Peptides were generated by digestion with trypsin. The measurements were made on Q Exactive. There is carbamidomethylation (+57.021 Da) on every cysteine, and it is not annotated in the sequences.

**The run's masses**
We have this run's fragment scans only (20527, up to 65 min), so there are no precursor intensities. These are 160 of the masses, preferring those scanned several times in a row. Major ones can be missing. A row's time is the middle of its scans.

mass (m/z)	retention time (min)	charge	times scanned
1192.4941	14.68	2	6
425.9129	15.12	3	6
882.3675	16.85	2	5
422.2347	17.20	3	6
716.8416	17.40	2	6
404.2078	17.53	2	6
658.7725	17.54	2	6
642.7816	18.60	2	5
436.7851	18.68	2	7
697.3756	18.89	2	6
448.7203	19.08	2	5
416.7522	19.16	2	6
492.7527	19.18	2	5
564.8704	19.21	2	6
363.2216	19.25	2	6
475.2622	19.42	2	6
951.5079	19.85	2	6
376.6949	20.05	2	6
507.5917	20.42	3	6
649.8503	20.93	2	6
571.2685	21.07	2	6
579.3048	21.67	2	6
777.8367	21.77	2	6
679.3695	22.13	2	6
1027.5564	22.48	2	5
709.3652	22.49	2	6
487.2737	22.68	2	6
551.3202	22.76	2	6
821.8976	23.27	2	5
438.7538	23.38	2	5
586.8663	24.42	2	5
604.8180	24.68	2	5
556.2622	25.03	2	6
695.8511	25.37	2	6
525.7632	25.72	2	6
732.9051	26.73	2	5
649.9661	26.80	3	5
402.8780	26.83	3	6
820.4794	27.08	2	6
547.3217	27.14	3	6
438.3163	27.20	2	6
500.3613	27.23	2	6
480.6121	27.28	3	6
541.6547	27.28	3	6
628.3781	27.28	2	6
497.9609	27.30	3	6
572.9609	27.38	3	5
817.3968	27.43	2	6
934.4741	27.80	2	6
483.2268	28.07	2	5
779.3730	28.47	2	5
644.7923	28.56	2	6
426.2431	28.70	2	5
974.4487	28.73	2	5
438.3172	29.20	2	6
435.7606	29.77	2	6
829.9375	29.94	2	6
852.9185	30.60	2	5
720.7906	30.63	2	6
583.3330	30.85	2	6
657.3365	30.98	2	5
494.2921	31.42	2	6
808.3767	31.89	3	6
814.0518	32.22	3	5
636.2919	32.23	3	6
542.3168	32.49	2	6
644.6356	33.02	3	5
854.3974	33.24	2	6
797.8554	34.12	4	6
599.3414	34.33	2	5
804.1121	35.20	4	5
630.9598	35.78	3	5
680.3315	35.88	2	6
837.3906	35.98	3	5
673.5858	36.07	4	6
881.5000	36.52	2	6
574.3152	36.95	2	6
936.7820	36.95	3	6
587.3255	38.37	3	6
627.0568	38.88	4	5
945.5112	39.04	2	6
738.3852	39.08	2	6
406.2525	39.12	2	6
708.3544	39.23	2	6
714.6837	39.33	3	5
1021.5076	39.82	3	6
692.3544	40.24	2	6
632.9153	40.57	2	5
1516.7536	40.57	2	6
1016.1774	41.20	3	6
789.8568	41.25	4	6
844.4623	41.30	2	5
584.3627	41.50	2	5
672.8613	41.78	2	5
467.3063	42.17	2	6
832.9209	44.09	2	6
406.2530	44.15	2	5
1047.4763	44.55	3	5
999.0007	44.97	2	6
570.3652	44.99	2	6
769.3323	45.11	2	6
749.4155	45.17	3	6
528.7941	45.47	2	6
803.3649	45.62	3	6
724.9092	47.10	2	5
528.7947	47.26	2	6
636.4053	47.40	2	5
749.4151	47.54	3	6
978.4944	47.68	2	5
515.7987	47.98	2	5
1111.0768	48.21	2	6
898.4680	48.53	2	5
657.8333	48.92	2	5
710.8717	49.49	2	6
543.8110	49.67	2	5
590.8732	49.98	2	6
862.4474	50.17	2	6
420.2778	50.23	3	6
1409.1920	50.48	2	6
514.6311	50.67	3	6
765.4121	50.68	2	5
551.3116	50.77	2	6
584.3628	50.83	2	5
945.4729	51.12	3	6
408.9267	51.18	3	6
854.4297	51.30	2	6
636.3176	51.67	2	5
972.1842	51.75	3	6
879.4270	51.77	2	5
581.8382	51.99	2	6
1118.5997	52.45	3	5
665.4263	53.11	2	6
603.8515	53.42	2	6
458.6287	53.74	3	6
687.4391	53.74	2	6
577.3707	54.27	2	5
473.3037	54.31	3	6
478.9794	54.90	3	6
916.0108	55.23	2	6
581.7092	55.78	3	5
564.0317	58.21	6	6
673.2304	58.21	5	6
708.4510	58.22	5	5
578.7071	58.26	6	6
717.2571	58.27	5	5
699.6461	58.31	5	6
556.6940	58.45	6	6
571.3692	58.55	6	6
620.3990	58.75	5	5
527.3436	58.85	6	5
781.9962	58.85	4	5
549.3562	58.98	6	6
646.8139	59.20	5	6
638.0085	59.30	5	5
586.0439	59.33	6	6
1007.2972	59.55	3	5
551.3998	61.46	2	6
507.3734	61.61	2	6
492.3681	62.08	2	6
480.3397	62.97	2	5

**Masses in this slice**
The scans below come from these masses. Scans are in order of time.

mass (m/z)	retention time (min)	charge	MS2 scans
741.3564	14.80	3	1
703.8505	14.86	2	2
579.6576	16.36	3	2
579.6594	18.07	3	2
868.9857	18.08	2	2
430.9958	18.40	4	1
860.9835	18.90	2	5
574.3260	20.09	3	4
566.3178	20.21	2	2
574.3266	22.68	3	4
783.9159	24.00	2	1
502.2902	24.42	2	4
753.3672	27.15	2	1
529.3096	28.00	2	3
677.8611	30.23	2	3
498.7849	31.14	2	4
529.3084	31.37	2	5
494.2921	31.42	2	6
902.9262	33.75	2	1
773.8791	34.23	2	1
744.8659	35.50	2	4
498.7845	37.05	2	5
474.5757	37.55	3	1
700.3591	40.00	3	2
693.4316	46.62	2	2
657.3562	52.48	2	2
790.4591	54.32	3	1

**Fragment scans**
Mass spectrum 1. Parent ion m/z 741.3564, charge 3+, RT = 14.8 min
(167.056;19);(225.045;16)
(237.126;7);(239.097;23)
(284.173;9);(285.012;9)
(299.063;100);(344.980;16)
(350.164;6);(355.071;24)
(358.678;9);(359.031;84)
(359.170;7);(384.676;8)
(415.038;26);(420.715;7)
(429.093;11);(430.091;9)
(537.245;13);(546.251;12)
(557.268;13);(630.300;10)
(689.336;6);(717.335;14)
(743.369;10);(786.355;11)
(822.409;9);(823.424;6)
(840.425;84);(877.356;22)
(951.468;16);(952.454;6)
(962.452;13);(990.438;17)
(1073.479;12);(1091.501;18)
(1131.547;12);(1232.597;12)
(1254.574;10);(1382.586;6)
Proposed sequence: RAGSSGNSCITYQPSVSGEHK, firm
Fragment matches: [(840.425, "y8+"), (877.356, "b9+"), (1091.501, "b11+"), (990.438, "b10+"), (951.468, "y9-NH3+"), (717.335, "b8+"), (557.268, "y5+"), (537.245, "b11-H2O++"), (962.452, "a10+"), (546.251, "b11++"), (1131.547, "y10+"), (1073.479, "b11-H2O+"), (1232.597, "y11+"), (630.300, "b7+"), (1254.574, "b12+"), (743.369, "y7+"), (284.173, "y2+"), (822.409, "y8-H2O+"), (420.715, "y8++"), (359.170, "b8++"), (689.336, "a8+"), (350.164, "b8-H2O++")]

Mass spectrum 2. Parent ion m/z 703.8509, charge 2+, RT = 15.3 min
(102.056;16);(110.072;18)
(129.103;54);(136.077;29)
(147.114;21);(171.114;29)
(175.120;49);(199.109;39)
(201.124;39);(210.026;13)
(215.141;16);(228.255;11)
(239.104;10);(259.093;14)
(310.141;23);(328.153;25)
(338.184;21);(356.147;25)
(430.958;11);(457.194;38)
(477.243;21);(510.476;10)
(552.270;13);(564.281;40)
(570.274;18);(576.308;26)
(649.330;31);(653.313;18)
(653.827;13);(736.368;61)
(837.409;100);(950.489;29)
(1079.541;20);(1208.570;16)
Proposed sequence: no reliable match

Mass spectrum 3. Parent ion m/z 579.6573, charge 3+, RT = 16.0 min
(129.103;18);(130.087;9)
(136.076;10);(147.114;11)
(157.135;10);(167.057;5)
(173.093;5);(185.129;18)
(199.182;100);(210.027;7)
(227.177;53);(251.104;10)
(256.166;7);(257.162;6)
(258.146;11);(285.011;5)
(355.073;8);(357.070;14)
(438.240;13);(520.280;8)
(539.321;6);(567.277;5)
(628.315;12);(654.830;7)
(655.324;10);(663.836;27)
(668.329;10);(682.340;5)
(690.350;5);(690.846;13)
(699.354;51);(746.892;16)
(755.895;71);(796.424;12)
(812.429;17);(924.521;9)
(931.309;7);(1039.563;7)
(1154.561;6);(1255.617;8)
Proposed sequence: ILLAATDDKKTEYQK, firm
Fragment matches: [(199.182, "a2+"), (755.895, "y13++"), (227.177, "b2+"), (699.354, "y12++"), (663.836, "y11++"), (185.129, "int LA"), (129.103, "y1-H2O+"), (746.892, "y13-H2O++"), (438.240, "y3+"), (690.846, "y12-NH3++"), (796.424, "y6+"), (628.315, "y10++"), (147.114, "y1+"), (258.146, "y2-NH3+"), (157.135, "int LA-CO"), (655.324, "y11-NH3++"), (136.076, "Imm-Y"), (668.329, "y5+"), (924.521, "y7+"), (130.087, "y1-NH3+"), (1255.617, "y10+"), (520.280, "y8++"), (256.166, "int LAA"), (654.830, "y11-H2O++"), (257.162, "y2-H2O+"), (567.277, "y4+"), (690.350, "y12-H2O++"), (173.093, "int AT")]

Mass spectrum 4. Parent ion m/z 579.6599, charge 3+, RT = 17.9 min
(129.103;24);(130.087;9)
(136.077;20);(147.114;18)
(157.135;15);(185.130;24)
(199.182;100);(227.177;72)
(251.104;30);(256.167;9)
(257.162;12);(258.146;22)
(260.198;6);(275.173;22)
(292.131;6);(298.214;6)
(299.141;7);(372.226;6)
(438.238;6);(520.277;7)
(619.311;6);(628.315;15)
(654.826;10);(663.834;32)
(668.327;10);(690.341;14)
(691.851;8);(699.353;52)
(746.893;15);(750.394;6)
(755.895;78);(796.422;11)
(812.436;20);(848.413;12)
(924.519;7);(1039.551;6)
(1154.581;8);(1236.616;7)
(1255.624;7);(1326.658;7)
The same precursor as scan 3, but 2 min later. Shared peaks include scan 3's y6+, y7+, y8++, y10+, y10++, y11++, y12++ and y13++.
Proposed sequence: ILLAATDDKKTEYQK, firm
Fragment matches: [(199.182, "a2+"), (755.895, "y13++"), (227.177, "b2+"), (699.353, "y12++"), (663.834, "y11++"), (185.130, "int LA"), (129.103, "y1-H2O+"), (275.173, "y2+"), (258.146, "y2-NH3+"), (812.436, "y14++"), (136.077, "Imm-Y"), (147.114, "y1+"), (746.893, "y13-H2O++"), (628.315, "y10++"), (157.135, "int LA-CO"), (690.341, "y12-H2O++"), (257.162, "y2-H2O+"), (796.422, "y6+"), (654.826, "y11-H2O++"), (668.327, "y5+"), (256.167, "int LAA"), (130.087, "y1-NH3+"), (1154.581, "y9+"), (924.519, "y7+"), (1326.658, "y11+"), (520.277, "y8++"), (1255.624, "y10+"), (438.238, "y3+"), (619.311, "y10-H2O++"), (1039.551, "y8+"), (292.131, "int YQ"), (372.226, "int DKK"), (298.214, "int LLA")]

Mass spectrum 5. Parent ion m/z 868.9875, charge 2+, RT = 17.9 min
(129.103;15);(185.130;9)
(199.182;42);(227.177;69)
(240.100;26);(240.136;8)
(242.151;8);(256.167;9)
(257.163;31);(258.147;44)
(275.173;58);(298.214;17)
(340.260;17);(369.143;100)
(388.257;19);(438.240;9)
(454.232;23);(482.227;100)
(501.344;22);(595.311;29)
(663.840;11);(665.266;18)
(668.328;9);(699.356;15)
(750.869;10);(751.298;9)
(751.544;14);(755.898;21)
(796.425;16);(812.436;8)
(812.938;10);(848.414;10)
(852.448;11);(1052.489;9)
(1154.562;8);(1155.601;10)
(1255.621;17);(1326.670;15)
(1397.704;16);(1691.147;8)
The same neutral mass as scan 4, in a different charge state and at about the same time. Shared peaks include that scan's y6+, y9+, y10+, y11+, y11++, y12++, y13++ and y14++.
Proposed sequence: ILLAATDDKKTEYQK, firm
Fragment matches: [(227.177, "b2+"), (275.173, "y2+"), (258.147, "y2-NH3+"), (199.182, "a2+"), (257.163, "y2-H2O+"), (755.898, "y13++"), (340.260, "b3+"), (1255.621, "y10+"), (298.214, "int LLA"), (796.425, "y6+"), (1397.704, "y12+"), (1326.670, "y11+"), (699.356, "y12++"), (129.103, "y1-H2O+"), (663.840, "y11++"), (812.938, "y14++ iso1"), (256.167, "int LAA"), (438.240, "y3+"), (668.328, "y5+"), (185.130, "int LA"), (1154.562, "y9+"), (812.436, "y14++")]

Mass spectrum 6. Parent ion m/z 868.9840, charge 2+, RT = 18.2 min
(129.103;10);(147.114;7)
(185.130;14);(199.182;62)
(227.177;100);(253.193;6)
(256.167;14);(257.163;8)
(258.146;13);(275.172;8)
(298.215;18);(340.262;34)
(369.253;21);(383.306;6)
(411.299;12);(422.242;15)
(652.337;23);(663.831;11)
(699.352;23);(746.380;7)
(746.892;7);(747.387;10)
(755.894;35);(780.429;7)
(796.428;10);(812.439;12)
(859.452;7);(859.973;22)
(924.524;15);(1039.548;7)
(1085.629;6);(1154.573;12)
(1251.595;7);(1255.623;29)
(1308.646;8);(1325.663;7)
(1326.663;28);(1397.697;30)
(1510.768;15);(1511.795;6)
The same neutral mass as scan 3, in a different charge state, but 2 min later. Shared peaks include scan 3's b2+, y1+, y6+, y7+, y10+, y11++, y12++ and y13++.
Proposed sequence: ILLAATDDKKTEYQK, firm
Fragment matches: [(227.177, "b2+"), (199.182, "a2+"), (755.894, "y13++"), (340.262, "b3+"), (1397.697, "y12+"), (1255.623, "y10+"), (1326.663, "y11+"), (699.352, "y12++"), (859.973, "precursor-H2O++"), (369.253, "int LLAA"), (298.215, "int LLA"), (924.524, "y7+"), (1510.768, "y13+"), (185.130, "int LA"), (256.167, "int LAA"), (258.146, "y2-NH3+"), (1154.573, "y9+"), (411.299, "b4+"), (812.439, "y14++"), (663.831, "y11++"), (747.387, "y13-NH3++"), (796.428, "y6+"), (129.103, "y1-H2O+"), (275.172, "y2+"), (257.163, "y2-H2O+"), (1308.646, "y11-H2O+"), (147.114, "y1+"), (1039.548, "y8+"), (746.892, "y13-H2O++"), (383.306, "a4+")]

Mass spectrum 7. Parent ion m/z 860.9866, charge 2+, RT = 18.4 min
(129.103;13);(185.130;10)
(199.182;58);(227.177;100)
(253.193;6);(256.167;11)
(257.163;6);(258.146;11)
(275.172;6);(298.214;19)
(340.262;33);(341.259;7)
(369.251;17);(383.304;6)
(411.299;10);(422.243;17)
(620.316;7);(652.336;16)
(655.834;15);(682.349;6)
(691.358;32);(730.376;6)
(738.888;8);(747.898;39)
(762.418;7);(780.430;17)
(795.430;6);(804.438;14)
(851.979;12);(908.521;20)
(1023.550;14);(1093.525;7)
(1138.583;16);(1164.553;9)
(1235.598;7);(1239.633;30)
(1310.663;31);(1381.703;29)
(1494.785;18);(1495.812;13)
Proposed sequence: ILLAATDDKKTEFQK, firm
Fragment matches: [(227.177, "b2+"), (199.182, "a2+"), (747.898, "y13++"), (340.262, "b3+"), (691.358, "y12++"), (1310.663, "y11+"), (1239.633, "y10+"), (1381.703, "y12+"), (908.521, "y7+"), (298.214, "int LLA"), (1494.785, "y13+"), (422.243, "y3+"), (369.251, "int LLAA"), (780.430, "y6+"), (652.336, "y5+"), (1138.583, "y9+"), (655.834, "y11++"), (1023.550, "y8+"), (804.438, "y14++"), (129.103, "y1-H2O+"), (851.979, "precursor-H2O++"), (256.167, "int LAA"), (258.146, "y2-NH3+"), (185.130, "int LA"), (411.299, "b4+"), (738.888, "y13-H2O++"), (762.418, "y6-H2O+"), (620.316, "y10++"), (383.304, "a4+"), (682.349, "y12-H2O++"), (257.163, "y2-H2O+"), (275.172, "y2+"), (795.430, "b8-H2O+")]

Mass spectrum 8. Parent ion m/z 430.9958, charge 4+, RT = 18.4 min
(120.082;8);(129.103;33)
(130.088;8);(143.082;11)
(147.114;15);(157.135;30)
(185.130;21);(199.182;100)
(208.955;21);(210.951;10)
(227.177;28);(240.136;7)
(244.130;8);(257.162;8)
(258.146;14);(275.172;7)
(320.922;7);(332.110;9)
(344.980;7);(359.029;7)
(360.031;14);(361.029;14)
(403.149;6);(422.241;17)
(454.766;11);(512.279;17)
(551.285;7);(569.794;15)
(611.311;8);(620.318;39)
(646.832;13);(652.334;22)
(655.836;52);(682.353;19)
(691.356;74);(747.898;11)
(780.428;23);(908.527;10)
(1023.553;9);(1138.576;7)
The same neutral mass as scan 7, at another charge and at about the same time. Shared peaks include scan 7's y6+, y7+, y8+, y9+, y10++, y11++, y12++ and y13++.
Proposed sequence: ILLAATDDKKTEFQK, firm
Fragment matches: [(199.182, "a2+"), (691.356, "y12++"), (655.836, "y11++"), (620.318, "y10++"), (129.103, "y1-H2O+"), (157.135, "int LA-CO"), (227.177, "b2+"), (780.428, "y6+"), (652.334, "y5+"), (185.130, "int LA"), (682.353, "y12-H2O++"), (512.279, "y8++"), (422.241, "y3+"), (147.114, "y1+"), (569.794, "y9++"), (258.146, "y2-NH3+"), (646.832, "y11-H2O++"), (454.766, "y7++"), (747.898, "y13++"), (143.082, "int AA"), (908.527, "y7+"), (1023.553, "y8+"), (332.110, "int TDD"), (244.130, "int DK"), (120.082, "Imm-F"), (130.088, "y1-NH3+"), (611.311, "y10-H2O++"), (257.162, "y2-H2O+"), (1138.576, "y9+"), (551.285, "y4+"), (275.172, "y2+"), (403.149, "int ATDD")]

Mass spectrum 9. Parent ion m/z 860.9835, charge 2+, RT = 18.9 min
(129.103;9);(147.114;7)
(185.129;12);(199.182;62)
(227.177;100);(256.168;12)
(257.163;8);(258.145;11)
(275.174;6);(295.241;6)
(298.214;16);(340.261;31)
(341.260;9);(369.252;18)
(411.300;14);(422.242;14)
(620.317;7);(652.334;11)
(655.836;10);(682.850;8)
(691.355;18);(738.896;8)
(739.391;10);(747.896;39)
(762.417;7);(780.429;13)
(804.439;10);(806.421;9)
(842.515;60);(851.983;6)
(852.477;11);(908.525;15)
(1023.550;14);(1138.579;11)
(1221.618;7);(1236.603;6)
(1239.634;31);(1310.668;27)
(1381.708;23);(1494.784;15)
The same neutral mass as scan 8, at another charge. Shared peaks include that scan's y6+, y7+, y8+, y9+, y10++, y11++, y12++ and y13++.
Proposed sequence: ILLAATDDKKTEFQK, firm
Fragment matches: [(227.177, "b2+"), (199.182, "a2+"), (747.896, "y13++"), (340.261, "b3+"), (1239.634, "y10+"), (1310.668, "y11+"), (1381.708, "y12+"), (691.355, "y12++"), (369.252, "int LLAA"), (298.214, "int LLA"), (1494.784, "y13+"), (908.525, "y7+"), (422.242, "y3+"), (411.300, "b4+"), (1023.550, "y8+"), (780.429, "y6+"), (256.168, "int LAA"), (185.129, "int LA"), (852.477, "precursor-NH3++"), (652.334, "y5+"), (258.145, "y2-NH3+"), (1138.579, "y9+"), (739.391, "y13-NH3++"), (655.836, "y11++"), (804.439, "y14++"), (129.103, "y1-H2O+"), (738.896, "y13-H2O++"), (257.163, "y2-H2O+"), (1221.618, "y10-H2O+"), (620.317, "y10++"), (762.417, "y6-H2O+"), (147.114, "y1+"), (851.983, "precursor-H2O++"), (275.174, "y2+")]

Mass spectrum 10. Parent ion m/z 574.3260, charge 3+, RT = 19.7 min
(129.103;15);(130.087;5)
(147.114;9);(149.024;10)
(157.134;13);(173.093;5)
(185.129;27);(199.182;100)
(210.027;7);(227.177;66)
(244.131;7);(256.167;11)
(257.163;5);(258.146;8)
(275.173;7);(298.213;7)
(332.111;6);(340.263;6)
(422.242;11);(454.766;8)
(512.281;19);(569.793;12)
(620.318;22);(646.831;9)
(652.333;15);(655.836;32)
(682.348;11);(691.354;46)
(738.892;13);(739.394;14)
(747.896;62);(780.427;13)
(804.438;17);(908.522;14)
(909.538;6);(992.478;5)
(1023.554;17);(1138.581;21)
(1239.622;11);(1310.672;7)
Same neutral mass as scan 8, at another charge. Shared peaks include that scan's y8+, y8++, y9+, y9++, y10++, y11++, y12++ and y13++.
Proposed sequence: ILLAATDDKKTEFQK, firm
Fragment matches: [(199.182, "a2+"), (227.177, "b2+"), (747.896, "y13++"), (691.354, "y12++"), (655.836, "y11++"), (185.129, "int LA"), (620.318, "y10++"), (1138.581, "y9+"), (512.281, "y8++"), (804.438, "y14++"), (1023.554, "y8+"), (129.103, "y1-H2O+"), (652.333, "y5+"), (908.522, "y7+"), (739.394, "y13-H2O++ iso1"), (780.427, "y6+"), (738.892, "y13-H2O++"), (157.134, "int LA-CO"), (569.793, "y9++"), (422.242, "y3+"), (256.167, "int LAA"), (682.348, "y12-H2O++"), (1239.622, "y10+"), (646.831, "y11-H2O++"), (147.114, "y1+"), (454.766, "y7++"), (258.146, "y2-NH3+"), (1310.672, "y11+"), (275.173, "y2+"), (298.213, "int LLA"), (244.131, "int DK"), (332.111, "int TDD"), (340.263, "b3+"), (257.163, "y2-H2O+"), (173.093, "int AT"), (130.087, "y1-NH3+")]

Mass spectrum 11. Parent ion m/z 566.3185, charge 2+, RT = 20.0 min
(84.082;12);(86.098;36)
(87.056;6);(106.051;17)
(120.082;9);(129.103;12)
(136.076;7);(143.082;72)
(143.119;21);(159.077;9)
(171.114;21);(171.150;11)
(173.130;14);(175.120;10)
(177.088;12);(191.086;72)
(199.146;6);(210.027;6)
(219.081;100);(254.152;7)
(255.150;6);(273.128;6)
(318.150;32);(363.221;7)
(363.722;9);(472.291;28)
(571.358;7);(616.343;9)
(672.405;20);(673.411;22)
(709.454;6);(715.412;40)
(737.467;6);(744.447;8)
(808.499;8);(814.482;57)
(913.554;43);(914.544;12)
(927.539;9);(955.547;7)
Proposed sequence: SMVVVRPSVAS, firm
Fragment matches: [(219.081, "b2+"), (191.086, "a2+"), (814.482, "y8+"), (913.554, "y9+"), (715.412, "y7+"), (318.150, "b3+"), (171.114, "int VA"), (143.119, "int VA-CO"), (106.051, "y1+"), (177.088, "y2+"), (171.150, "int VV-CO"), (159.077, "y2-H2O+"), (616.343, "y6+"), (955.547, "b9+"), (199.146, "int VV")]

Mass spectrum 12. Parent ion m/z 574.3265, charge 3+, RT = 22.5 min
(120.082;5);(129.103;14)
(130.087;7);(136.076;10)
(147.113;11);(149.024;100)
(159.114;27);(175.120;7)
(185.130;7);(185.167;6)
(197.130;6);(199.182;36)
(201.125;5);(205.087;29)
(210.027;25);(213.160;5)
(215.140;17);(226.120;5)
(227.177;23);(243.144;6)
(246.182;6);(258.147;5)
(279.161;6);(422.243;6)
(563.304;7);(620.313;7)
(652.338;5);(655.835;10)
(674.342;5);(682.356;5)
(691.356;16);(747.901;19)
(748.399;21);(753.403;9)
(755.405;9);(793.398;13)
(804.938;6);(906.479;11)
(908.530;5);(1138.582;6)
Same neutral mass as scan 7, in a different charge state, but 4 min later. The peaks in common include that scan's y3+, y5+, y7+, y9+, y10++, y11++, y12++ and y13++.
Proposed sequence: ILLAATDDKKTEFQK, firm
Fragment matches: [(199.182, "a2+"), (227.177, "b2+"), (748.399, "y13++ iso1"), (747.901, "y13++"), (691.356, "y12++"), (129.103, "y1-H2O+"), (147.113, "y1+"), (655.835, "y11++"), (620.313, "y10++"), (130.087, "y1-NH3+"), (422.243, "y3+"), (1138.582, "y9+"), (258.147, "y2-NH3+"), (652.338, "y5+"), (908.530, "y7+"), (120.082, "Imm-F"), (682.356, "y12-H2O++")]

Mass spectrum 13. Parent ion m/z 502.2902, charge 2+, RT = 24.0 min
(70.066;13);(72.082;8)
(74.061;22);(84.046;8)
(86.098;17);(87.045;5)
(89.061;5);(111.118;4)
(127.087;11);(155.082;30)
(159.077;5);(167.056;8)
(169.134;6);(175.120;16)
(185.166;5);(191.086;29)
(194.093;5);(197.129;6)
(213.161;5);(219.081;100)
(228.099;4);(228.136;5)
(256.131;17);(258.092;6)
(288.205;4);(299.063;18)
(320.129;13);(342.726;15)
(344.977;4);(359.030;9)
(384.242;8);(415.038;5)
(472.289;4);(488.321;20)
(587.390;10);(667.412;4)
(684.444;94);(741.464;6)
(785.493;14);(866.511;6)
Proposed sequence: M[Oxidation]ATPVSILR, firm
Fragment matches: [(219.081, "b2+"), (684.444, "y6+"), (155.082, "b2-CH4SO+"), (191.086, "a2+"), (74.061, "Imm-T"), (488.321, "y4+"), (86.098, "Imm-L/I"), (256.131, "b3-CH4SO+"), (175.120, "y1+"), (342.726, "y6++"), (785.493, "y7+"), (320.129, "b3+"), (70.066, "Imm-P"), (587.390, "y5+"), (72.082, "Imm-V"), (384.242, "y7-H2O++"), (169.134, "int PV-CO"), (197.129, "int PV"), (667.412, "y6-NH3+"), (288.205, "y2+")]

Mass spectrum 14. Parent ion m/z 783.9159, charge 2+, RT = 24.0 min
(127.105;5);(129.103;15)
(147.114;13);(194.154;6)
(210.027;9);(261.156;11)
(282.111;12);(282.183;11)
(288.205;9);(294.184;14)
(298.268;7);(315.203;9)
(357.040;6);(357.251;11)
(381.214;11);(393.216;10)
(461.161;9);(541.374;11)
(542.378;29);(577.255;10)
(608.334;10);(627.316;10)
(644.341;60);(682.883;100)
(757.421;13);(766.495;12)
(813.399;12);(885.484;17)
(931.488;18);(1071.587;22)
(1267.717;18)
Proposed sequence: DSPPVSVQIPTGQNK, firm
Fragment matches: [(682.883, "y13++"), (644.341, "y6+"), (1071.587, "y10+"), (1267.717, "y12+"), (885.484, "y8+"), (129.103, "y1-H2O+"), (294.184, "int PPV"), (757.421, "y7+"), (147.114, "y1+"), (282.111, "b3-H2O+"), (381.214, "int SPPV"), (261.156, "y2+"), (627.316, "y6-NH3+")]

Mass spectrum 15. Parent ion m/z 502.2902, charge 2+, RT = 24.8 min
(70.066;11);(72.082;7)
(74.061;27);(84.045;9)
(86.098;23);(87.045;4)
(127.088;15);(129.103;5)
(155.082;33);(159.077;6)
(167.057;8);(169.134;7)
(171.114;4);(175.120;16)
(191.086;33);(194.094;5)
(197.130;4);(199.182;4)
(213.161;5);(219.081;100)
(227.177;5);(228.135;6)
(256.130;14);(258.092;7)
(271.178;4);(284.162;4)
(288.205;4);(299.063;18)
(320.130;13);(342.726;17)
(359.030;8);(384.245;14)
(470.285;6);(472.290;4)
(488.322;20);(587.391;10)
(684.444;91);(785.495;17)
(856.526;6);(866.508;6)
The same precursor as scan 13. The peaks in common include that scan's b3+, y1+, y2+, y4+, y5+, y6+, y6++ and y7+.
Proposed sequence: M[Oxidation]ATPVSILR, firm
Fragment matches: [(219.081, "b2+"), (684.444, "y6+"), (191.086, "a2+"), (155.082, "b2-CH4SO+"), (74.061, "Imm-T"), (86.098, "Imm-L/I"), (488.322, "y4+"), (342.726, "y6++"), (785.495, "y7+"), (175.120, "y1+"), (256.130, "b3-CH4SO+"), (384.245, "y7-H2O++"), (320.130, "b3+"), (70.066, "Imm-P"), (587.391, "y5+"), (169.134, "int PV-CO"), (72.082, "Imm-V"), (470.285, "precursor-CH4SO++"), (856.526, "y8+"), (227.177, "int IL"), (288.205, "y2+"), (271.178, "y2-NH3+"), (197.130, "int PV"), (199.182, "int IL-CO"), (284.162, "int PVS")]

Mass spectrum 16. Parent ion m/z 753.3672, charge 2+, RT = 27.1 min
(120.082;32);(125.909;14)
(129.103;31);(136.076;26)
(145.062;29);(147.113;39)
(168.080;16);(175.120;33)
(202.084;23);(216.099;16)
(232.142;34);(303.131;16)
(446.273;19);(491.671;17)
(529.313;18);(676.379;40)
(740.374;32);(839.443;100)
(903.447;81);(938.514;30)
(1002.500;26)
Proposed sequence: SGGSSQVYFM[Oxidation]TLGR, firm
Fragment matches: [(839.443, "y7-CH4SO+"), (903.447, "y7+"), (676.379, "y6-CH4SO+"), (232.142, "y2+"), (175.120, "y1+"), (120.082, "Imm-F"), (740.374, "y6+"), (938.514, "y8-CH4SO+"), (145.062, "b2+"), (1002.500, "y8+"), (136.076, "Imm-Y"), (202.084, "b3+"), (446.273, "y4+"), (529.313, "y5-CH4SO+"), (216.099, "int SQ"), (303.131, "int SSQ")]

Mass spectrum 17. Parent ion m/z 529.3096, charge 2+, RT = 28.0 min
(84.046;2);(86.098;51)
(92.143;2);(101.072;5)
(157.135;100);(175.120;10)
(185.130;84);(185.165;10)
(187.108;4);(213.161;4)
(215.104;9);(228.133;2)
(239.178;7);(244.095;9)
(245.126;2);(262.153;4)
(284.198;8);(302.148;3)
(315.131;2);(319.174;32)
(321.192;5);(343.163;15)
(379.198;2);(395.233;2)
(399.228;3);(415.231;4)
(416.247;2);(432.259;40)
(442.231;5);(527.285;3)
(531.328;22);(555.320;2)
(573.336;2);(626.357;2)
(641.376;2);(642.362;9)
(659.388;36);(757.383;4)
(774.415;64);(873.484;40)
Proposed sequence: ALVDQVIGSR, firm
Fragment matches: [(157.135, "a2+"), (185.130, "b2+"), (774.415, "y7+"), (86.098, "Imm-L/I"), (432.259, "y4+"), (873.484, "y8+"), (659.388, "y6+"), (319.174, "y3+"), (531.328, "y5+"), (343.163, "int VDQ"), (185.165, "int LV-CO"), (175.120, "y1+"), (244.095, "int DQ"), (642.362, "y6-NH3+"), (215.104, "int VD"), (284.198, "b3+"), (321.192, "y6-H2O++"), (442.231, "int VDQV"), (101.072, "Imm-Q"), (415.231, "y4-NH3+"), (187.108, "int VD-CO"), (757.383, "y7-NH3+"), (262.153, "y2+"), (213.161, "int LV"), (302.148, "y3-NH3+"), (399.228, "b4+"), (527.285, "b5+"), (641.376, "y6-H2O+"), (84.046, "Imm-Q-NH3"), (626.357, "b6+"), (245.126, "y2-NH3+"), (379.198, "y7-NH3++")]

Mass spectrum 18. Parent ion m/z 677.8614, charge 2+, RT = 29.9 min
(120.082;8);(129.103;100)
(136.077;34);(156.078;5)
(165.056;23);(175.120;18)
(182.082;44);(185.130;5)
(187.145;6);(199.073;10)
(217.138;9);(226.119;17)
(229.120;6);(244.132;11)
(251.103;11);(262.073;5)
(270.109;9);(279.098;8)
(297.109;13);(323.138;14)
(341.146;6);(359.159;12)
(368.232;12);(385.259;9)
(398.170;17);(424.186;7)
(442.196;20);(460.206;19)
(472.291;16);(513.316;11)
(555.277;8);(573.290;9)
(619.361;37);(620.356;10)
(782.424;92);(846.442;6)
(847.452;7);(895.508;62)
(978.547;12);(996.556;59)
Proposed sequence: DDKTIYFSPIR, tentative / DDKTIYFSPLR, tentative
The sequence fits with Ile and with Leu.
Fragment matches, assuming the first: [(782.424, "y6+"), (895.508, "y7+"), (996.556, "y8+"), (619.361, "y5+"), (136.077, "Imm-Y"), (442.196, "b4-H2O+"), (460.206, "b4+"), (175.120, "y1+"), (472.291, "y4+"), (368.232, "y3-NH3+"), (359.159, "b3+"), (978.547, "y8-H2O+"), (244.132, "int DK"), (573.290, "b5+"), (385.259, "y3+"), (120.082, "Imm-F"), (555.277, "b5-H2O+"), (341.146, "b3-H2O+")]

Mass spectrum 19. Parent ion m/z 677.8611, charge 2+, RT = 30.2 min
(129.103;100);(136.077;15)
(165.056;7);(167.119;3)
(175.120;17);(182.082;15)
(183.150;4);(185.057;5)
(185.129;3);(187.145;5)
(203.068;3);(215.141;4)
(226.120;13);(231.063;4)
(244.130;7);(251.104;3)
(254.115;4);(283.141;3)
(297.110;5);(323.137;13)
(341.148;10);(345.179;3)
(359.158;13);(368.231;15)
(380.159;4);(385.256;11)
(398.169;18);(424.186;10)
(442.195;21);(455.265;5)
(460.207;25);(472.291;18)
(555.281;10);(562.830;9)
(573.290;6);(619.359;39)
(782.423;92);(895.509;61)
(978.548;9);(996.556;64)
Proposed sequence: DDKTIYFSPIR, tentative / DDKTIYFSPLR, tentative
The sequence fits with Ile and with Leu.
Fragment matches, assuming the first: [(782.423, "y6+"), (996.556, "y8+"), (895.509, "y7+"), (619.359, "y5+"), (460.207, "b4+"), (442.195, "b4-H2O+"), (472.291, "y4+"), (175.120, "y1+"), (136.077, "Imm-Y"), (368.231, "y3-NH3+"), (359.158, "b3+"), (385.256, "y3+"), (555.281, "b5-H2O+"), (341.148, "b3-H2O+"), (562.830, "y9++"), (978.548, "y8-H2O+"), (244.130, "int DK"), (573.290, "b5+"), (455.265, "y4-NH3+"), (187.145, "int TI-CO"), (231.063, "b2+"), (215.141, "int TI"), (345.179, "int DKT"), (203.068, "a2+")]

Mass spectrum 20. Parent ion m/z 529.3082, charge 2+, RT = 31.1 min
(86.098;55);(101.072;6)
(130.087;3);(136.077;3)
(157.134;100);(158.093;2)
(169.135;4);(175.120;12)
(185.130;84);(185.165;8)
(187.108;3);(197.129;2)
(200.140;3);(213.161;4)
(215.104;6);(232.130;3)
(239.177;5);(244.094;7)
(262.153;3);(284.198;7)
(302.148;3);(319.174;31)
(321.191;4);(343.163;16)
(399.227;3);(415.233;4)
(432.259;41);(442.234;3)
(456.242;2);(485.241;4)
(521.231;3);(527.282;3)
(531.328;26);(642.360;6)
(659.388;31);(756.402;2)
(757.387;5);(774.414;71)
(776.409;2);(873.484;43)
Same precursor as scan 17, but 3 min later. Shared peaks include scan 17's y1+, y2+, y3+, y4+, y5+, y6+, y7+ and y8+.
Proposed sequence: ALVDQVIGSR, firm
Fragment matches: [(157.134, "a2+"), (185.130, "b2+"), (774.414, "y7+"), (86.098, "Imm-L/I"), (873.484, "y8+"), (432.259, "y4+"), (319.174, "y3+"), (659.388, "y6+"), (531.328, "y5+"), (343.163, "int VDQ"), (175.120, "y1+"), (185.165, "int LV-CO"), (284.198, "b3+"), (244.094, "int DQ"), (215.104, "int VD"), (642.360, "y6-NH3+"), (101.072, "Imm-Q"), (757.387, "y7-NH3+"), (321.191, "y6-H2O++"), (415.233, "y4-NH3+"), (213.161, "int LV"), (442.234, "int VDQV"), (399.227, "b4+"), (262.153, "y2+"), (187.108, "int VD-CO"), (527.282, "b5+"), (302.148, "y3-NH3+"), (756.402, "y7-H2O+"), (158.093, "y1-NH3+")]

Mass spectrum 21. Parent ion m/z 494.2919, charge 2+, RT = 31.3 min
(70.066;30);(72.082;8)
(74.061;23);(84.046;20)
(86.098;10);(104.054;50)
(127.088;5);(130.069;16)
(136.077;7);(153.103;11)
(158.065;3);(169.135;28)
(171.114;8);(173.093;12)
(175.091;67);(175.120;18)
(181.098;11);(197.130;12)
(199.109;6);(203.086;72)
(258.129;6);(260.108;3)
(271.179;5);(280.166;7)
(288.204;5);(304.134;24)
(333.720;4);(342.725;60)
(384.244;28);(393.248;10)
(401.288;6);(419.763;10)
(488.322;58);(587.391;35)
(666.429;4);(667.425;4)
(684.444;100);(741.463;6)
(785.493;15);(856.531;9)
Against scan 13, the neutral mass is about 16.00 Da lighter. Recurring here: scan 13's y1+, y2+, y4+, y5+, y6+, y6++ and y7+. Shifted by that mass: scan 13's b2+ to 203.086, b3+ to 304.134.
Proposed sequence: MATPVSILR, firm
Fragment matches: [(684.444, "y6+"), (203.086, "b2+"), (175.091, "a2+"), (342.725, "y6++"), (488.322, "y4+"), (104.054, "Imm-M"), (587.391, "y5+"), (70.066, "Imm-P"), (384.244, "y7-H2O++"), (169.135, "int PV-CO"), (304.134, "b3+"), (74.061, "Imm-T"), (175.120, "y1+"), (785.493, "y7+"), (197.130, "int PV"), (173.093, "int AT"), (181.098, "int TP-H2O"), (419.763, "y8-H2O++"), (393.248, "y7++"), (86.098, "Imm-L/I"), (856.531, "y8+"), (171.114, "int TP-CO"), (72.082, "Imm-V"), (199.109, "int TP"), (401.288, "y3+"), (271.179, "y2-NH3+"), (288.204, "y2+"), (333.720, "y6-H2O++"), (666.429, "y6-H2O+")]

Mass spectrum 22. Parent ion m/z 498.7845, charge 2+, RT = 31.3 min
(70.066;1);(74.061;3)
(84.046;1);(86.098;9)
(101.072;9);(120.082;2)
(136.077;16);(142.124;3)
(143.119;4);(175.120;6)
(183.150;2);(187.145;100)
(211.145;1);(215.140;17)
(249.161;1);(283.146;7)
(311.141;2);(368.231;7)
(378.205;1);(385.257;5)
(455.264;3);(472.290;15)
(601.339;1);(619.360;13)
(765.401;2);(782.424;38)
Proposed sequence: TIYFSPIR, tentative / TIYFSPLR, tentative
The sequence fits with Ile and with Leu.
Fragment matches, assuming the first: [(187.145, "a2+"), (782.424, "y6+"), (215.140, "b2+"), (136.077, "Imm-Y"), (472.290, "y4+"), (619.360, "y5+"), (86.098, "Imm-L/I"), (368.231, "y3-NH3+"), (283.146, "int YF-CO"), (175.120, "y1+"), (385.257, "y3+"), (74.061, "a1+"), (455.264, "y4-NH3+"), (183.150, "int PI-CO"), (311.141, "int YF"), (120.082, "Imm-F"), (765.401, "y6-NH3+"), (70.066, "Imm-P"), (211.145, "int PI"), (378.205, "b3+")]

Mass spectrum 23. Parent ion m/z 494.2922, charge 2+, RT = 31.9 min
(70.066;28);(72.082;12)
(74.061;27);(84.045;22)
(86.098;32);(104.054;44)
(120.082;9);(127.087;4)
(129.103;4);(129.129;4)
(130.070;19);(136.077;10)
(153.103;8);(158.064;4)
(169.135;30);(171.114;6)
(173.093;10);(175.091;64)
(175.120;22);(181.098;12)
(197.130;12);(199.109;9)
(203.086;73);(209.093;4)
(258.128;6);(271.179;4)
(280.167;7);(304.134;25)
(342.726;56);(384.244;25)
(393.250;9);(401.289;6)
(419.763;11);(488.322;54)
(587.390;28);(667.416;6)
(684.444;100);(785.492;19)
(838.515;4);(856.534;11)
The same precursor as scan 21. Shared peaks include scan 21's y3+, y4+, y5+, y6+, y6++, y7+, y7++ and y8+.
Proposed sequence: MATPVSILR, firm
Fragment matches: [(684.444, "y6+"), (203.086, "b2+"), (175.091, "a2+"), (342.726, "y6++"), (488.322, "y4+"), (104.054, "Imm-M"), (86.098, "Imm-L/I"), (169.135, "int PV-CO"), (587.390, "y5+"), (70.066, "Imm-P"), (74.061, "Imm-T"), (304.134, "b3+"), (384.244, "y7-H2O++"), (175.120, "y1+"), (785.492, "y7+"), (197.130, "int PV"), (72.082, "Imm-V"), (181.098, "int TP-H2O"), (419.763, "y8-H2O++"), (856.534, "y8+"), (173.093, "int AT"), (393.250, "y7++"), (199.109, "int TP"), (171.114, "int TP-CO"), (401.289, "y3+"), (667.416, "y6-NH3+"), (838.515, "y8-H2O+"), (271.179, "y2-NH3+")]

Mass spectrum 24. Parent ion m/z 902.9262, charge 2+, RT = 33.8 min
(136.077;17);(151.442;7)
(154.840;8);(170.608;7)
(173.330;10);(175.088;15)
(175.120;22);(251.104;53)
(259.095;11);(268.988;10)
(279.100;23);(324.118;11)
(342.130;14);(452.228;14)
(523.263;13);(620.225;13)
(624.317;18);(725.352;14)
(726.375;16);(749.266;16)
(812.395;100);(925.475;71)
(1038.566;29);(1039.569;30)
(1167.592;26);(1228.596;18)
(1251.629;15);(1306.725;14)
Proposed sequence: DYEETELISTTANYR, firm
Fragment matches: [(812.395, "y7+"), (925.475, "y8+"), (251.104, "a2+"), (1039.569, "y9+ iso1"), (1038.566, "y9+"), (1167.592, "y10+"), (279.100, "b2+"), (175.120, "y1+"), (624.317, "y5+"), (136.077, "Imm-Y"), (749.266, "b6-H2O+"), (1251.629, "y11-NH3+"), (452.228, "y3+"), (725.352, "y6+"), (620.225, "b5-H2O+"), (523.263, "y4+"), (259.095, "int EE")]

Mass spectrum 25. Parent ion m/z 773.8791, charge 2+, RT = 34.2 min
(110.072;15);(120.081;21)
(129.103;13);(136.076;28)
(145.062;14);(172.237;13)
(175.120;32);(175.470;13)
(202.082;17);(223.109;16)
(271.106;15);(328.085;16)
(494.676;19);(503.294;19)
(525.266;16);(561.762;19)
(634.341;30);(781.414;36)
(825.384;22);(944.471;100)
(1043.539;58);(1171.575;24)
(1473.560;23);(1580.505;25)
Proposed sequence: SGGSSQVYFMTLNR, firm
Fragment matches: [(944.471, "y7+"), (1043.539, "y8+"), (781.414, "y6+"), (175.120, "y1+"), (634.341, "y5+"), (136.076, "Imm-Y"), (1171.575, "y9+"), (120.081, "Imm-F"), (503.294, "y4+"), (202.082, "b3+"), (271.106, "b4-H2O+"), (145.062, "b2+")]

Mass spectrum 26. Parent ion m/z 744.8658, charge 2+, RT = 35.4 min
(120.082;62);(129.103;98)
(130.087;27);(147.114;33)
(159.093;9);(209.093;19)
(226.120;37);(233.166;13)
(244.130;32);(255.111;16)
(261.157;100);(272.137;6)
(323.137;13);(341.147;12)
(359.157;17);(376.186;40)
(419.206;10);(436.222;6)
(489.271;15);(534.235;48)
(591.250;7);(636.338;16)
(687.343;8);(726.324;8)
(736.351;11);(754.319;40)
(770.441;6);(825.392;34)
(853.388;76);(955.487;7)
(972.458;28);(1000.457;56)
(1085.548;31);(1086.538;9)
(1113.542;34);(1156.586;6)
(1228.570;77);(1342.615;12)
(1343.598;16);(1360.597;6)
Proposed sequence: DRFDGYVFLDNK, firm
Fragment matches: [(261.157, "y2+"), (129.103, "y1-H2O+"), (1228.570, "b10+"), (853.388, "b7+"), (120.082, "Imm-F"), (1000.457, "b8+"), (534.235, "b4+"), (376.186, "y3+"), (754.319, "b6+"), (825.392, "a7+"), (1113.542, "b9+"), (147.114, "y1+"), (244.130, "y2-NH3+"), (1085.548, "a9+"), (972.458, "a8+"), (130.087, "y1-NH3+"), (359.157, "y3-NH3+"), (636.338, "y5+"), (255.111, "b2-NH3+"), (489.271, "y4+"), (1342.615, "b11+"), (736.351, "precursor-NH3++"), (419.206, "b3+"), (726.324, "a6+"), (687.343, "y11++"), (955.487, "y8+"), (591.250, "b5+"), (272.137, "b2+")]

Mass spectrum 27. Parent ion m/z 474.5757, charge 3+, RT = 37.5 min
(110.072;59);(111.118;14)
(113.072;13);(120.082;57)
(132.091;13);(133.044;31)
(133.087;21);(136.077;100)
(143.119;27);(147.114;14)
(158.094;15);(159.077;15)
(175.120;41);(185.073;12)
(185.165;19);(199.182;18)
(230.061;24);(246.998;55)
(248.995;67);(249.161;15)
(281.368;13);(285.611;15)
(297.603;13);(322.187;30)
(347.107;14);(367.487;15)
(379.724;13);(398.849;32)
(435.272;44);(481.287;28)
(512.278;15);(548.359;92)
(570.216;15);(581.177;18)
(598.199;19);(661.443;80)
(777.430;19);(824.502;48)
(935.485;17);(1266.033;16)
Proposed sequence: CDANHYIILFR, firm
Fragment matches: [(136.077, "Imm-Y"), (548.359, "y4+"), (661.443, "y5+"), (110.072, "Imm-H"), (120.082, "Imm-F"), (824.502, "y6+"), (435.272, "y3+"), (175.120, "y1+"), (133.044, "a1+"), (322.187, "y2+"), (481.287, "y7++"), (598.199, "b5+"), (581.177, "b5-NH3+"), (158.094, "y1-NH3+"), (347.107, "b3+")]

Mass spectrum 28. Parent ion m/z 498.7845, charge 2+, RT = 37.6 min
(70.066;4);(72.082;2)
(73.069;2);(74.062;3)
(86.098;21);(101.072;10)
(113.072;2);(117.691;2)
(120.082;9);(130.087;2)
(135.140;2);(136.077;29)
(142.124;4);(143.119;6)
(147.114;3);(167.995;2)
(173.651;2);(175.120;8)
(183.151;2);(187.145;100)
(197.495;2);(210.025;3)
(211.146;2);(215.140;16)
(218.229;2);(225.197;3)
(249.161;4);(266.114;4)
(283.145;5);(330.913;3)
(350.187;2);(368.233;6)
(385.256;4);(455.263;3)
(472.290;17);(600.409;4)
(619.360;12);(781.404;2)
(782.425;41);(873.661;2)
Proposed sequence: TIYFSPIR, tentative / TIYFSPLR, tentative
The sequence fits with Ile and with Leu.
Fragment matches, assuming the first: [(187.145, "a2+"), (782.425, "y6+"), (136.077, "Imm-Y"), (86.098, "Imm-L/I"), (472.290, "y4+"), (215.140, "b2+"), (619.360, "y5+"), (120.082, "Imm-F"), (175.120, "y1+"), (368.233, "y3-NH3+"), (385.256, "y3+"), (70.066, "Imm-P"), (74.062, "a1+"), (455.263, "y4-NH3+"), (211.146, "int PI"), (183.151, "int PI-CO")]

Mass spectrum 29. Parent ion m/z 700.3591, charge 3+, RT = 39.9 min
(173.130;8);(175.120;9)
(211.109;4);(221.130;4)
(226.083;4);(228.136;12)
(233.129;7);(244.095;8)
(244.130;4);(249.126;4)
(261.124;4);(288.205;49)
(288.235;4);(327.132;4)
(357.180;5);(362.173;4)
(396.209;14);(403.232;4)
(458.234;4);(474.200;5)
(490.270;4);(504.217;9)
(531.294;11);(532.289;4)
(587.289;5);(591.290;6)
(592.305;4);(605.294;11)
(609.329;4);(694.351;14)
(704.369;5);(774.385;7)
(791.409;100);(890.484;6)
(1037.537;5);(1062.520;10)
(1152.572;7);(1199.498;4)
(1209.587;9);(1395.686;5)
Proposed sequence: INETFVDKDFVPYQDIR, firm
Fragment matches: [(791.409, "y6+"), (288.205, "y2+"), (694.351, "y5+"), (396.209, "y6++"), (228.136, "b2+"), (531.294, "y4+"), (605.294, "b5+"), (1062.520, "b9+"), (1209.587, "b10+"), (175.120, "y1+"), (244.095, "int NE"), (233.129, "int PY-CO"), (774.385, "y6-NH3+"), (1152.572, "y9+"), (890.484, "y7+"), (1395.686, "y11+"), (1037.537, "y8+"), (587.289, "b5-H2O+"), (357.180, "b3+"), (704.369, "b6+"), (458.234, "b4+"), (249.126, "int TF"), (362.173, "int FVD"), (403.232, "y3+"), (244.130, "int DK"), (261.124, "int PY"), (226.083, "int NE-H2O"), (211.109, "b2-NH3+"), (490.270, "int FVDK"), (221.130, "int TF-CO")]

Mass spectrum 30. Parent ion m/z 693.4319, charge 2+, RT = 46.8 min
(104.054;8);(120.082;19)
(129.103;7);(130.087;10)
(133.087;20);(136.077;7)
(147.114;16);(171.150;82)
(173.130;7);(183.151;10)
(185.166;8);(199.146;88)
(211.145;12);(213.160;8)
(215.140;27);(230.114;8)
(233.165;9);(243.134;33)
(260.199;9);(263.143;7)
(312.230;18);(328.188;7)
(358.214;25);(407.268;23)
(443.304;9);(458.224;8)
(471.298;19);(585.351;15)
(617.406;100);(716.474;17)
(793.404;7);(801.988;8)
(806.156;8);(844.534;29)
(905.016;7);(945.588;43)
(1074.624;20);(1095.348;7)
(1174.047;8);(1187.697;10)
Proposed sequence: VVIETGAVPIFIK, firm
Fragment matches: [(617.406, "y5+"), (199.146, "b2+"), (171.150, "a2+"), (945.588, "y9+"), (243.134, "int IE"), (844.534, "y8+"), (215.140, "int IE-CO"), (358.214, "int PIF"), (407.268, "y3+"), (1074.624, "y10+"), (471.298, "int PIFI"), (120.082, "Imm-F"), (312.230, "b3+"), (716.474, "y6+"), (147.114, "y1+"), (585.351, "y11-H2O++"), (211.145, "int PI"), (183.151, "int PI-CO"), (130.087, "y1-NH3+"), (260.199, "y2+"), (230.114, "int TGA"), (185.166, "int VI-CO"), (213.160, "int VI"), (129.103, "y1-H2O+")]

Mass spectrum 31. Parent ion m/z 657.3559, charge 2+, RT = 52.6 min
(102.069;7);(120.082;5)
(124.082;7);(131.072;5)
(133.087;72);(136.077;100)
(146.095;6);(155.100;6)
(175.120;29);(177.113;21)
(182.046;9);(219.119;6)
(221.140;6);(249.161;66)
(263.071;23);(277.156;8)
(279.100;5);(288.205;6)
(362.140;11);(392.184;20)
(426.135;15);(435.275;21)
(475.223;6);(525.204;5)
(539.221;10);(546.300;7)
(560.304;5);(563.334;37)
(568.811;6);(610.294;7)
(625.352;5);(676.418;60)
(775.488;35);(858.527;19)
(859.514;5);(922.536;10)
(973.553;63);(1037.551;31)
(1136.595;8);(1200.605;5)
Proposed sequence: LYDM[Oxidation]VLQFLR, firm
Fragment matches: [(136.077, "Imm-Y"), (249.161, "a2+"), (973.553, "y8-CH4SO+"), (676.418, "y5+"), (563.334, "y4+"), (775.488, "y6+"), (1037.551, "y8+"), (175.120, "y1+"), (263.071, "int DM[Oxidation]"), (435.275, "y3+"), (392.184, "b3+"), (858.527, "y7-CH4SO+"), (426.135, "int YDM[Oxidation]"), (362.140, "int DM[Oxidation]V"), (539.221, "b4+"), (277.156, "b2+"), (475.223, "b4-CH4SO+"), (288.205, "y2+"), (1200.605, "y9+"), (625.352, "precursor-CH4SO++"), (120.082, "Imm-F"), (279.100, "int YD"), (525.204, "int YDM[Oxidation]V")]

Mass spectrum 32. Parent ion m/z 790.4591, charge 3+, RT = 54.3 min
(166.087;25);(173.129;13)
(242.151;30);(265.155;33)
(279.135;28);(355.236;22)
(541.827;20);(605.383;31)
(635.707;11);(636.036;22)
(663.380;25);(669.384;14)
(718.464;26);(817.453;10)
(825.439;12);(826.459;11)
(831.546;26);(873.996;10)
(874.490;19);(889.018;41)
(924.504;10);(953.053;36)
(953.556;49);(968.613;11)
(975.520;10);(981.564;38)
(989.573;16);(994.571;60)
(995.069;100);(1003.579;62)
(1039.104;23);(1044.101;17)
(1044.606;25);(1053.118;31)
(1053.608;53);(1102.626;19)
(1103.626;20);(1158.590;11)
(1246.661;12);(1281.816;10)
Proposed sequence: AAVLLHLLHNVVRPQDQTVVF, firm
Fragment matches: [(995.069, "b18-NH3++"), (1003.579, "b18++"), (994.571, "b18-H2O++"), (953.556, "b17++ iso1"), (889.018, "b16++"), (953.053, "b17++"), (265.155, "y2+"), (1053.118, "b19++"), (605.383, "b6+"), (242.151, "b3+"), (718.464, "b7+"), (831.546, "b8+"), (166.087, "y1+"), (1044.606, "b19-NH3++"), (355.236, "b4+"), (541.827, "b10++"), (1102.626, "b20++"), (874.490, "y15-NH3++"), (1044.101, "b19-H2O++"), (968.613, "b9+"), (826.459, "y14++"), (817.453, "y14-H2O++"), (873.996, "y15-H2O++")]

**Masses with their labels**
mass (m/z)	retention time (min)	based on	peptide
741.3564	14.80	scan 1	RAGSSGNSCITYQPSVSGEHK
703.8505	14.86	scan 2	unlabelled
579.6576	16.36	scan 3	ILLAATDDKKTEYQK
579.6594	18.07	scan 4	ILLAATDDKKTEYQK
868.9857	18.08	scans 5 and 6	ILLAATDDKKTEYQK
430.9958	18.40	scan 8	ILLAATDDKKTEFQK
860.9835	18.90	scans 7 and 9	ILLAATDDKKTEFQK
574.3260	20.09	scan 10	ILLAATDDKKTEFQK
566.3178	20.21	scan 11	SMVVVRPSVAS
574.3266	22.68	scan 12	ILLAATDDKKTEFQK
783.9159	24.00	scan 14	DSPPVSVQIPTGQNK
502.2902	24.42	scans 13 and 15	M[Oxidation]ATPVSILR
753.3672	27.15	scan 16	SGGSSQVYFM[Oxidation]TLGR
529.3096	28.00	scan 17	ALVDQVIGSR
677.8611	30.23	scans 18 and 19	DDKTIYFSPIR (I or L uncertain)
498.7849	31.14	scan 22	TIYFSPIR (I or L uncertain)
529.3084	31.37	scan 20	ALVDQVIGSR
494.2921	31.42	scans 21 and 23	MATPVSILR
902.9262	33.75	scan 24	DYEETELISTTANYR
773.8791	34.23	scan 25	SGGSSQVYFMTLNR
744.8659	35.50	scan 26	DRFDGYVFLDNK
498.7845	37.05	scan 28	TIYFSPIR (I or L uncertain)
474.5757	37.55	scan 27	CDANHYIILFR
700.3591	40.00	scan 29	INETFVDKDFVPYQDIR
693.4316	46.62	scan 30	VVIETGAVPIFIK
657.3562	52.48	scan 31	LYDM[Oxidation]VLQFLR
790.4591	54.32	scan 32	AAVLLHLLHNVVRPQDQTVVF